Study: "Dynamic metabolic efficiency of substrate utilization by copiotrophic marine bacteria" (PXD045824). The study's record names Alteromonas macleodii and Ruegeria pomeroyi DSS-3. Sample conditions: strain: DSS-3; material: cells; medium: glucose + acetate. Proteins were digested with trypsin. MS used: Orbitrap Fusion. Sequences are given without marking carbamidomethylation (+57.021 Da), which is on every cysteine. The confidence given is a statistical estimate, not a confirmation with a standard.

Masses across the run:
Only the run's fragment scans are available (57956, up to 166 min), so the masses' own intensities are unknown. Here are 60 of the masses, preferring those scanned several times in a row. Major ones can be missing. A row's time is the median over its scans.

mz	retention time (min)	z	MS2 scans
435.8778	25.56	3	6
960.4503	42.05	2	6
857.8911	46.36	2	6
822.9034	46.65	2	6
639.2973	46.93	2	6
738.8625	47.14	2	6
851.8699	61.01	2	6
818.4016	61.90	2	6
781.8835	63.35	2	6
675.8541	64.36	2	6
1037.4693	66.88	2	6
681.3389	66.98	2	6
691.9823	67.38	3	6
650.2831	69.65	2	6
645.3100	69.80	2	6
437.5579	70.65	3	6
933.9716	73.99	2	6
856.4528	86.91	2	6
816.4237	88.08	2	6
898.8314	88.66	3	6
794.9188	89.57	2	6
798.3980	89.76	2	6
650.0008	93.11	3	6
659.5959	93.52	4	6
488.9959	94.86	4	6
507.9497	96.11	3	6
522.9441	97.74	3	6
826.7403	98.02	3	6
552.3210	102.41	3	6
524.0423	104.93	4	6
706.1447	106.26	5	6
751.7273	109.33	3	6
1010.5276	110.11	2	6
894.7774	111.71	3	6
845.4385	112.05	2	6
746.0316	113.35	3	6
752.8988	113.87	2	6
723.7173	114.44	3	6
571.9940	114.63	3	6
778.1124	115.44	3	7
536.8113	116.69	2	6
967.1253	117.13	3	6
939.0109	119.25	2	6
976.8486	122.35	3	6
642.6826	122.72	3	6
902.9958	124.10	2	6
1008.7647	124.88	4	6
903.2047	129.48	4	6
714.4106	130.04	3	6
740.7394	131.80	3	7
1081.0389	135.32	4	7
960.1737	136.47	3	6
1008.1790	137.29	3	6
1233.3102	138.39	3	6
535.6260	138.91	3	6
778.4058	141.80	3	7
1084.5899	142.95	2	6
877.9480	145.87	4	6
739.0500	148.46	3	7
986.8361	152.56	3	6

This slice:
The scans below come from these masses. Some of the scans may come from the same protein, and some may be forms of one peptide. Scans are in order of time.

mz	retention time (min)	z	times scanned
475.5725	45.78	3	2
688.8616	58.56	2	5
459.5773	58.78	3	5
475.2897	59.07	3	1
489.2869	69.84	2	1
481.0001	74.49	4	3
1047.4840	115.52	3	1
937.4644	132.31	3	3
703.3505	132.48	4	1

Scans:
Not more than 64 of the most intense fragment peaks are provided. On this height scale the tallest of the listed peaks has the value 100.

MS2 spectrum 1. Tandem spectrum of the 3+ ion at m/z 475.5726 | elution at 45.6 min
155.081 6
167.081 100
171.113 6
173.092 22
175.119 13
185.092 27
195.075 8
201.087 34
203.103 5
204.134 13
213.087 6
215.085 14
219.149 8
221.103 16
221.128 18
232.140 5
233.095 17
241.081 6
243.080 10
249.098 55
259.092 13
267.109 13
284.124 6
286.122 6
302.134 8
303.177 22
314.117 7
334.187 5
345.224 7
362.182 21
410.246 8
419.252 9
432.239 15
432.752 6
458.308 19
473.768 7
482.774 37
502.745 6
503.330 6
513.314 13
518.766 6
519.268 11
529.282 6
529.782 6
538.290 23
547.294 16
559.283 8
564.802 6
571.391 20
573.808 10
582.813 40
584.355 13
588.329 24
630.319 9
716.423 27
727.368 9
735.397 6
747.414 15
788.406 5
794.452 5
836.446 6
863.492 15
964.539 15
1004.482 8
Peptide: EMAETFKRPMGK
Chance of being right: 99%
Close rivals: none close
Source protein: Aconitate hydratase (acnA, Q5LR20)
Annotation: 204.134 [y2], 233.095 [a2], 243.080 [b2-18], 284.124 [int(AET-18)], 286.122 [int(PMG)], 302.134 [int(AET)], 314.117 [b3-18], 473.768 [y8-18^2], 482.774 [y8^2], 538.290 [y9-18^2], 547.294 [y9^2], 573.808 [y10-18^2], 582.813 [y10^2], 588.329 [y5], 716.423 [y6], 863.492 [y7], 964.539 [y8]

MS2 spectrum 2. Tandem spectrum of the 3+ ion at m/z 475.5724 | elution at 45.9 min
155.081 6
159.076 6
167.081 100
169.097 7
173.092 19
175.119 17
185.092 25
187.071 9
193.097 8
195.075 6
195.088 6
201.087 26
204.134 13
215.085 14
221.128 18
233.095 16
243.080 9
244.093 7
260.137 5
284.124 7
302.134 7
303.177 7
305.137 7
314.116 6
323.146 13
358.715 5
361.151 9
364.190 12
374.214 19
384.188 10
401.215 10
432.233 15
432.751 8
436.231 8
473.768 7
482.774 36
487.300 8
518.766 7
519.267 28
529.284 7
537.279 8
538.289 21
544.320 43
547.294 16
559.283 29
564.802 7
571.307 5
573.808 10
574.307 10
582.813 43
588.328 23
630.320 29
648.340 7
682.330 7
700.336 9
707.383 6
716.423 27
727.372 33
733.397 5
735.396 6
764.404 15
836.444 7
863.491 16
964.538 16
Same precursor as scan 1 and at about the same time. The peaks in common include that scan's y2, y5, y6, y7, y8, y8^2, y9^2 and y10^2.
Peptide: EMAETFKRPMGK
Chance of being right: 99%
Close rivals: none close
Source protein: Aconitate hydratase (acnA, Q5LR20)
Annotation: 204.134 [y2], 233.095 [a2], 243.080 [b2-18], 284.124 [int(AET-18)], 302.134 [int(AET)], 314.116 [b3-18], 358.715 [y6^2], 473.768 [y8-18^2], 482.774 [y8^2], 538.289 [y9-18^2], 547.294 [y9^2], 571.307 [y5-17], 573.808 [y10-18^2], 574.307 [y10-18^2 iso1], 582.813 [y10^2], 588.328 [y5], 648.340 [y11^2], 716.423 [y6], 863.491 [y7], 964.538 [y8]
Probably co-isolated: ADGYGLGAAR, 2+, precursor 475.74. Ions: 175.119 [y1], 187.071 [b2], 244.093 [b3], 374.214 [y4], 487.300 [y5], 544.320 [y6], 707.383 [y7], 764.404 [y8]

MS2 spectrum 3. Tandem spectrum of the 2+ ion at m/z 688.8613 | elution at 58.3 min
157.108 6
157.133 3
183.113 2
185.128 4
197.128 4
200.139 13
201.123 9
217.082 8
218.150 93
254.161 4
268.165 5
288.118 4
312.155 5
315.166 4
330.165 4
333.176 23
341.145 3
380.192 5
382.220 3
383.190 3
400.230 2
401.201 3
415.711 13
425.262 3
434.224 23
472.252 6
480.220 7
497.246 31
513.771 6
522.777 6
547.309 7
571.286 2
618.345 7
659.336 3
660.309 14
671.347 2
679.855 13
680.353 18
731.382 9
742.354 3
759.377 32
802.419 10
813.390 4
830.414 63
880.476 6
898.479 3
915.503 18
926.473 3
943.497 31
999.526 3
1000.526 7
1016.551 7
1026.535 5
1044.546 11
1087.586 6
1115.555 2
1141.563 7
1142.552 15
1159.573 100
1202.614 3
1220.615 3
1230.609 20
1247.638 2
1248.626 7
Peptide: RPQDYVALTDAK
Chance of being right: 99%
Close rivals: none close
Source protein: Aconitate hydratase (acnA, Q5LR20)
Annotation: 157.133 [int(AL-28)], 185.128 [int(AL)], 200.139 [y2-18], 201.123 [y2-17], 217.082 [int(TD)], 218.150 [y2], 254.161 [b2], 288.118 [int(TDA)], 312.155 [int(LTD-18)], 315.166 [y3-18], 330.165 [int(LTD)], 333.176 [y3], 341.145 [int(PQD)], 380.192 [b6^2], 382.220 [b3], 401.201 [int(ALTD)], 415.711 [b7^2], 434.224 [y4], 472.252 [b8^2], 480.220 [b4-17], 497.246 [b4], 513.771 [b9-18^2], 522.777 [b9^2], 547.309 [y5], 571.286 [b10-18^2], 618.345 [y6], 660.309 [b5], 679.855 [p-18^2], 680.353 [p-17^2], 731.382 [a6], 742.354 [b6-17], 759.377 [b6], 802.419 [a7], 813.390 [b7-17], 830.414 [b7], 880.476 [y8], 915.503 [a8], 926.473 [b8-17], 943.497 [b8], 1016.551 [a9], 1026.535 [b9-18], 1044.546 [b9], 1141.563 [b10-18], 1142.552 [b10-17], 1159.573 [b10], 1202.614 [y11-18], 1220.615 [y11], 1230.609 [b11]

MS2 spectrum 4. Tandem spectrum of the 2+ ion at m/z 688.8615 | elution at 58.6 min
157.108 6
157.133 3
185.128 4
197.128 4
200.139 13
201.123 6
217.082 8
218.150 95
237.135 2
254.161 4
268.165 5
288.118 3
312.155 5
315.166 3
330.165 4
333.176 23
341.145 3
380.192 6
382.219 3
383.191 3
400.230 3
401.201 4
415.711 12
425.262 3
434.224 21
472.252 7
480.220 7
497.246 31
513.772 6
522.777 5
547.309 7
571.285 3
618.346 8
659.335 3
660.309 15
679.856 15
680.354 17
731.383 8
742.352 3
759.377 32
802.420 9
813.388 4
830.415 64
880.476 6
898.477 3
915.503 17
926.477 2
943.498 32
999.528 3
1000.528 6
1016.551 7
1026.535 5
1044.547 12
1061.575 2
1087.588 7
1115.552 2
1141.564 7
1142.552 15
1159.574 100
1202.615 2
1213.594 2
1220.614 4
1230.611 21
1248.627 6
Same precursor as scan 3 and at about the same time. Recurring here: that scan's b11, y2, y3, y4, y5, y6, y8 and y11.
Peptide: RPQDYVALTDAK
Chance of being right: 99%
Close rivals: none close
Source protein: Aconitate hydratase (acnA, Q5LR20)
Annotation: 157.133 [int(AL-28)], 185.128 [int(AL)], 200.139 [y2-18], 201.123 [y2-17], 217.082 [int(TD)], 218.150 [y2], 237.135 [b2-17], 254.161 [b2], 288.118 [int(TDA)], 312.155 [int(LTD-18)], 315.166 [y3-18], 330.165 [int(LTD)], 333.176 [y3], 341.145 [int(PQD)], 380.192 [b6^2], 382.219 [b3], 401.201 [int(ALTD)], 415.711 [b7^2], 434.224 [y4], 472.252 [b8^2], 480.220 [b4-17], 497.246 [b4], 513.772 [b9-18^2], 522.777 [b9^2], 547.309 [y5], 571.285 [b10-18^2], 618.346 [y6], 660.309 [b5], 679.856 [p-18^2], 680.354 [p-17^2], 731.383 [a6], 742.352 [b6-17], 759.377 [b6], 802.420 [a7], 813.388 [b7-17], 830.415 [b7], 880.476 [y8], 915.503 [a8], 926.477 [b8-17], 943.498 [b8], 1016.551 [a9], 1026.535 [b9-18], 1044.547 [b9], 1141.564 [b10-18], 1142.552 [b10-17], 1159.574 [b10], 1202.615 [y11-18], 1213.594 [b11-17], 1220.614 [y11], 1230.611 [b11]

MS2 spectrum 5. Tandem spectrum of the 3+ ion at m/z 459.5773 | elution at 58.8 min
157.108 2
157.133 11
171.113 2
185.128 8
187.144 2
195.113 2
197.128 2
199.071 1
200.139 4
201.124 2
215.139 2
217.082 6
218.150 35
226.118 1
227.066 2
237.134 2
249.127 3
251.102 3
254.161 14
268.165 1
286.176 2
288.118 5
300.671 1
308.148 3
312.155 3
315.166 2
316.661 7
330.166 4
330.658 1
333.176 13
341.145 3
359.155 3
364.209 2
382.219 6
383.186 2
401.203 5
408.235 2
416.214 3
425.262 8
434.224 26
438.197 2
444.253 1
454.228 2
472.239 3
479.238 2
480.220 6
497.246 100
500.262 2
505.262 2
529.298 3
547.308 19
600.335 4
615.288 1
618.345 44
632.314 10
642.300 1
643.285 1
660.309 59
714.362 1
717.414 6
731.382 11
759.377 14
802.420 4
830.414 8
Same neutral mass as scan 4, at another charge and at about the same time. Shared peaks include that scan's b5, b6, b7, y2, y3, y4, y5 and y6.
Peptide: RPQDYVALTDAK
Chance of being right: 99%
Close rivals: none close
Source protein: Aconitate hydratase (acnA, Q5LR20)
Annotation: 157.133 [int(AL-28)], 171.113 [int(VA)], 185.128 [int(AL)], 187.144 [int(LT-28)], 197.128 [int(LT-18)], 199.071 [int(TD-18)], 200.139 [y2-18], 201.124 [y2-17], 215.139 [int(LT)], 217.082 [int(TD)], 218.150 [y2], 226.118 [int(PQ)], 237.134 [b2-17], 249.127 [b4^2], 254.161 [b2], 268.165 [int(ALT-18)], 286.176 [int(ALT)], 288.118 [int(TDA)], 300.671 [y6-18^2], 312.155 [int(LTD-18)], 315.166 [y3-18], 330.166 [int(LTD)], 330.658 [b5^2], 333.176 [y3], 341.145 [int(PQD)], 364.209 [b3-18], 382.219 [b3], 401.203 [int(ALTD)], 416.214 [y4-18], 434.224 [y4], 479.238 [b4-18], 480.220 [b4-17], 497.246 [b4], 529.298 [y5-18], 547.308 [y5], 600.335 [y6-18], 618.345 [y6], 632.314 [a5], 642.300 [b5-18], 643.285 [b5-17], 660.309 [b5], 717.414 [y7], 731.382 [a6], 759.377 [b6], 802.420 [a7], 830.414 [b7]

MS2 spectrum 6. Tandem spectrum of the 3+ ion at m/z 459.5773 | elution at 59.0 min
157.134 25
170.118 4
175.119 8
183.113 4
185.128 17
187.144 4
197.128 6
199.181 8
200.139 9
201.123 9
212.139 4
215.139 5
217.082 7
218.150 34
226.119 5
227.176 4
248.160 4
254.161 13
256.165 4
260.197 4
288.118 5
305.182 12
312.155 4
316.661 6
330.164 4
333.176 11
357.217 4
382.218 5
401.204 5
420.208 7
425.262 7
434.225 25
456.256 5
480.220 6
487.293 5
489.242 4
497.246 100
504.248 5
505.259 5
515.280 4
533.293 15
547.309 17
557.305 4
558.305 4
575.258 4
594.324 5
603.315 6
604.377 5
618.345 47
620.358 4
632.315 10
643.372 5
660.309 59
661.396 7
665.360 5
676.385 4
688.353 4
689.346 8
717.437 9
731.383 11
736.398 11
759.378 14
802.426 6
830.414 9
Same precursor as scan 5 and at about the same time. Shared peaks include that scan's b5, b6, b7, y2, y3, y4, y5 and y6.
Peptide: RPQDYVALTDAK
Chance of being right: 99%
Close rivals: none close
Source protein: Aconitate hydratase (acnA, Q5LR20)
Annotation: 157.134 [int(AL-28)], 185.128 [int(AL)], 187.144 [int(LT-28)], 197.128 [int(LT-18)], 200.139 [y2-18], 201.123 [y2-17], 215.139 [int(LT)], 217.082 [int(TD)], 218.150 [y2], 226.119 [int(PQ)], 254.161 [b2], 288.118 [int(TDA)], 312.155 [int(LTD-18)], 330.164 [int(LTD)], 333.176 [y3], 382.218 [b3], 401.204 [int(ALTD)], 434.225 [y4], 480.220 [b4-17], 497.246 [b4], 547.309 [y5], 618.345 [y6], 632.315 [a5], 660.309 [b5], 731.383 [a6], 759.378 [b6], 830.414 [b7]
Probably co-isolated: M(ox)KLDVIKLDGTK, 3+, precursor 459.60. Ions: 248.160 [y2], 305.182 [y3], 420.208 [y4], 504.248 [b4], 533.293 [y5], 603.315 [b5]

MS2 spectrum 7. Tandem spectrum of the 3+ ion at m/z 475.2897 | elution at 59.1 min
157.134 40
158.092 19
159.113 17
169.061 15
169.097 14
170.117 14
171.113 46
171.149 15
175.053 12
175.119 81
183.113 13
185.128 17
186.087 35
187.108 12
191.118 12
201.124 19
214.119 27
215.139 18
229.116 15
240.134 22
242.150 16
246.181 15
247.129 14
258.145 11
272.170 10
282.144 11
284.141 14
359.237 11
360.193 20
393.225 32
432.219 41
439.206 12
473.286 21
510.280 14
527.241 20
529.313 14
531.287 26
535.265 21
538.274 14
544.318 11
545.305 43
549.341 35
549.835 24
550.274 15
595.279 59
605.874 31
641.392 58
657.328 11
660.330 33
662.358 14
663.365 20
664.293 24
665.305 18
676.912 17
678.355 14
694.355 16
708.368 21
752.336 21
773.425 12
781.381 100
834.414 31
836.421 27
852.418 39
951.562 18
Peptide: AAALGLNRKPWVK
Chance of being right: 90%
Close rivals: none close
Source protein: Aconitate hydratase (acnA, Q5LR20)
Annotation: 214.119 [b3], 246.181 [y2], 529.313 [y4], 605.874 [y10^2], 641.392 [y11^2], 676.912 [y12^2]

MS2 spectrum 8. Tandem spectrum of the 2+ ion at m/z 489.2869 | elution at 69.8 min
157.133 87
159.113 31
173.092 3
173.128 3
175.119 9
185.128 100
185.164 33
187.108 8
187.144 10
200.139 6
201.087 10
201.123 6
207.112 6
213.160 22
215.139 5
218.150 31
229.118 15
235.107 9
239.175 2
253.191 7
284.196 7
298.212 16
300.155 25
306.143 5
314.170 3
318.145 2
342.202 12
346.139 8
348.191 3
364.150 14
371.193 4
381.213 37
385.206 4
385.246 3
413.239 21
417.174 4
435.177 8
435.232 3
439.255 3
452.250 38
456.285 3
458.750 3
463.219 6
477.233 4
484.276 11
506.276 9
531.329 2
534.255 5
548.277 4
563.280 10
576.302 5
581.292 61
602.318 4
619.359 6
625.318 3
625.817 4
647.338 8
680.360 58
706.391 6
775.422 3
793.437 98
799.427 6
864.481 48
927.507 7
Peptide: IALVEAYAK
Chance of being right: 99%
Close rivals: none close
Source protein: Aconitate hydratase (acnA, Q5LR20)
Annotation: 157.133 [a2], 173.092 [int(EA-28)], 185.128 [b2], 185.164 [int(LV-28)], 200.139 [y2-18], 201.087 [int(EA)], 201.123 [y2-17], 207.112 [int(AY-28)], 213.160 [int(LV)], 218.150 [y2], 229.118 [int(VE)], 235.107 [int(AY)], 284.196 [int(ALV)], 298.212 [b3], 300.155 [int(VEA)], 306.143 [int(AYA)], 342.202 [int(LVE)], 346.139 [int(EAY-18)], 364.150 [int(EAY)], 381.213 [y3], 413.239 [int(ALVE)], 452.250 [y4], 463.219 [int(VEAY)], 563.280 [y5-18], 581.292 [y5], 680.360 [y6], 793.437 [y7], 864.481 [y8]

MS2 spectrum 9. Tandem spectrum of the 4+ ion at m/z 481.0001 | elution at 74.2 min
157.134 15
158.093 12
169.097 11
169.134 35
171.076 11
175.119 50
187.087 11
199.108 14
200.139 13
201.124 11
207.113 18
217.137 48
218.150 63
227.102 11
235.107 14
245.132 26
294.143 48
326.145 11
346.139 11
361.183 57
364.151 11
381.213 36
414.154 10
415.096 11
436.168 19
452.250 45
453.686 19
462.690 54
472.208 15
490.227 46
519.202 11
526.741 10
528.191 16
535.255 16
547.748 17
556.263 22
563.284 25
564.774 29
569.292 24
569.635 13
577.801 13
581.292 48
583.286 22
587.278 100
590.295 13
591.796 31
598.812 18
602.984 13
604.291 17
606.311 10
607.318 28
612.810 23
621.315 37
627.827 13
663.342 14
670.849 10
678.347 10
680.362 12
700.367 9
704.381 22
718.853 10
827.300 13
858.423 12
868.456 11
Relative to scan 8, this peptide measures about 943.41 Da heavier. The peaks in common include scan 8's y2, y3, y4, y5 and y6.
Peptide: NTGRDEDRIALVEAYAK
Chance of being right: 99%
Close rivals: none close
Source protein: Aconitate hydratase (acnA, Q5LR20)
Annotation: 200.139 [y2-18], 201.124 [y2-17], 218.150 [y2], 346.139 [int(EAY-18)], 364.151 [int(EAY)], 381.213 [y3], 452.250 [y4], 556.263 [b10-17^2], 563.284 [y5-18], 564.774 [b10^2], 581.292 [y5], 602.984 [y16^3], 621.315 [b11^2], 670.849 [b12^2], 680.362 [y6]

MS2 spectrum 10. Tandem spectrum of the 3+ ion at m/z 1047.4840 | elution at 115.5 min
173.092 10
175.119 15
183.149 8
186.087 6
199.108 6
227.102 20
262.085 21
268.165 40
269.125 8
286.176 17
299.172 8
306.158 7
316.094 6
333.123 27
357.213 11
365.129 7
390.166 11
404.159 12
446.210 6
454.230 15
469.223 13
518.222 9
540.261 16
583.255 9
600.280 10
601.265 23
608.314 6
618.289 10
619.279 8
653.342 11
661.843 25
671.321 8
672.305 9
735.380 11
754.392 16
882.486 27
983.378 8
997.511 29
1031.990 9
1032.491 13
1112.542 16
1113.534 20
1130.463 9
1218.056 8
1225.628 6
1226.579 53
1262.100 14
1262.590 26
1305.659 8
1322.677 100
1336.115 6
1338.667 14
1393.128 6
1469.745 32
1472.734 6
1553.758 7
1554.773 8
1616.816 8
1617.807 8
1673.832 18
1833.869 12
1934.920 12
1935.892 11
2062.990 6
Peptide: ATIANM(ox)APEYGATCGFFPIDDKTLAYMR
Chance of being right: 99%
Close rivals: none close
Source protein: Aconitate hydratase (acnA, Q5LR20)
Annotation: 173.092 [b2], 175.119 [y1], 186.087 [int(AN)], 199.108 [int(PE-28)], 227.102 [int(PE)], 262.085 [int(NM(ox))], 268.165 [b3-18], 286.176 [b3], 299.172 [int(IAN)], 306.158 [y2], 333.123 [int(ANM(ox))], 357.213 [b4], 365.129 [int(CGF)], 390.166 [int(PEY)], 404.159 [int(ANM(ox)A)], 446.210 [int(IANM(ox))], 454.230 [b5-17], 469.223 [y3], 518.222 [int(PEYGA)], 540.261 [y4], 600.280 [b6-18], 601.265 [b6-17], 618.289 [b6], 653.342 [y5], 661.843 [y11^2], 671.321 [b7-18], 672.305 [b7-17], 735.380 [y12^2], 754.392 [y6], 882.486 [y7], 997.511 [y8], 1031.990 [y18^2], 1032.491 [y18^2 iso1], 1112.542 [y9], 1218.056 [y21-17^2], 1225.628 [y10], 1226.579 [y21^2], 1305.659 [y11-17], 1322.677 [y11], 1469.745 [y12], 1616.816 [y13], 1617.807 [y13 iso1], 1673.832 [y14], 1833.869 [y15], 1934.920 [y16], 2062.990 [y18]

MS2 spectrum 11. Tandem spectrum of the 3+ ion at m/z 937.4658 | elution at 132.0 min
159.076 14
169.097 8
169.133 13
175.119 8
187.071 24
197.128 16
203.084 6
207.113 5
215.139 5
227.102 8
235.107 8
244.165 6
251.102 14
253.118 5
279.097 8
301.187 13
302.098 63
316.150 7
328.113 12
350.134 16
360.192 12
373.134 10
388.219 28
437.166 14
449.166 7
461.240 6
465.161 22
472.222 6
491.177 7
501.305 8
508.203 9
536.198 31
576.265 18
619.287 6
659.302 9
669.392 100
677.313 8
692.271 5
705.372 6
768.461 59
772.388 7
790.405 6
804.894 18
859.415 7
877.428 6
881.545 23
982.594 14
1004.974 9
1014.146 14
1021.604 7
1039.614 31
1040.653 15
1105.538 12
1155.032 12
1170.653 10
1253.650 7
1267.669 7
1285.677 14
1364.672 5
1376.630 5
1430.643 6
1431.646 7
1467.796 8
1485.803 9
Peptide: DADYAPVYTDTLSLDMGTIVPAISGPK
Chance of being right: 99%
Close rivals: none close
Source protein: Aconitate hydratase (acnA, Q5LR20)
Annotation: 159.076 [a2], 169.097 [int(AP)], 169.133 [int(PV-28)], 187.071 [b2], 197.128 [int(PV)], 207.113 [int(YA-28)], 215.139 [int(TL)], 235.107 [int(YA)], 244.165 [y2], 251.102 [int(DY-28)], 279.097 [int(DY)], 301.187 [y3], 302.098 [b3], 316.150 [int(SLD)], 350.134 [int(ADY)], 360.192 [int(PVY)], 388.219 [y4], 437.166 [a4], 461.240 [int(PVYT)], 465.161 [b4], 501.305 [y5], 508.203 [a5], 536.198 [b5], 576.265 [int(PVYTD)], 669.392 [y7], 677.313 [int(PVYTDT)], 768.461 [y8], 881.545 [y9], 982.594 [y10], 1021.604 [y11-18], 1039.614 [y11], 1170.653 [y12], 1267.669 [y13-18], 1285.677 [y13], 1467.796 [y15-18], 1485.803 [y15]

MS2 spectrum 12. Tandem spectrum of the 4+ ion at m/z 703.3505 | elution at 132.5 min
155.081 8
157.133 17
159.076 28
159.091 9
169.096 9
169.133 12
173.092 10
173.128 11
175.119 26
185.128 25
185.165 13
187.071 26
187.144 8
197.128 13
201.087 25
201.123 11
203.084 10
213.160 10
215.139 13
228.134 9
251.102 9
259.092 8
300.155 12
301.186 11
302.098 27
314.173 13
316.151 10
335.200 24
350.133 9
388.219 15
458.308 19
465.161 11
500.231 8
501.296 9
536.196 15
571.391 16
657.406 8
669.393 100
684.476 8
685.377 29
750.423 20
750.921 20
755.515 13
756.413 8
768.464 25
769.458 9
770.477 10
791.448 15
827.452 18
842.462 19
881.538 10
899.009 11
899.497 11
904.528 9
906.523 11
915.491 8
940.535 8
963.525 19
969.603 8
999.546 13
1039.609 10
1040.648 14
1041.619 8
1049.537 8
The same neutral mass as scan 11, at another charge and at about the same time. Recurring here: scan 11's b5, y3, y4, y5, y7, y8, y9 and y11.
Peptide: DADYAPVYTDTLSLDMGTIVPAISGPK
Chance of being right: 90%
Close rivals: none close
Source protein: Aconitate hydratase (acnA, Q5LR20)
Annotation: 159.076 [a2], 187.071 [b2], 301.186 [y3], 302.098 [b3], 316.151 [int(SLD)], 335.200 [y7^2], 350.133 [int(ADY)], 388.219 [y4], 465.161 [b4], 501.296 [y5], 536.196 [b5], 669.393 [y7], 768.464 [y8], 881.538 [y9], 1039.609 [y11]
Probably co-isolated: AEVAGPGFLNLTLAAPVWQR, 3+, precursor 704.05. Ions: 175.119 [y1], 201.087 [b2], 300.155 [b3], 685.377 [y5], 756.413 [y6], 827.452 [y7], 940.535 [y8]

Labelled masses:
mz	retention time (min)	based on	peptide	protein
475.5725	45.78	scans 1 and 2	EMAETFKRPMGK	acnA
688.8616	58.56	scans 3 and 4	RPQDYVALTDAK	acnA
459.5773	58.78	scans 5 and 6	RPQDYVALTDAK	acnA
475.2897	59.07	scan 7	AAALGLNRKPWVK	acnA
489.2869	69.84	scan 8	IALVEAYAK	acnA
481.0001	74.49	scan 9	NTGRDEDRIALVEAYAK	acnA
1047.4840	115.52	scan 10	ATIANM(ox)APEYGATCGFFPIDDKTLAYMR	acnA
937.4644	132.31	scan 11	DADYAPVYTDTLSLDMGTIVPAISGPK	acnA
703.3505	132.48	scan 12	DADYAPVYTDTLSLDMGTIVPAISGPK	acnA

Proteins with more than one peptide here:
- Scans 1, 2, 3, 4, 5, 6, 7, 8, 9, 10, 11 and 12: 7 peptides of Aconitate hydratase (acnA, Q5LR20). These scans cover residues 308-352, 359-397, 403-414 and 457-469 of its 896 residues.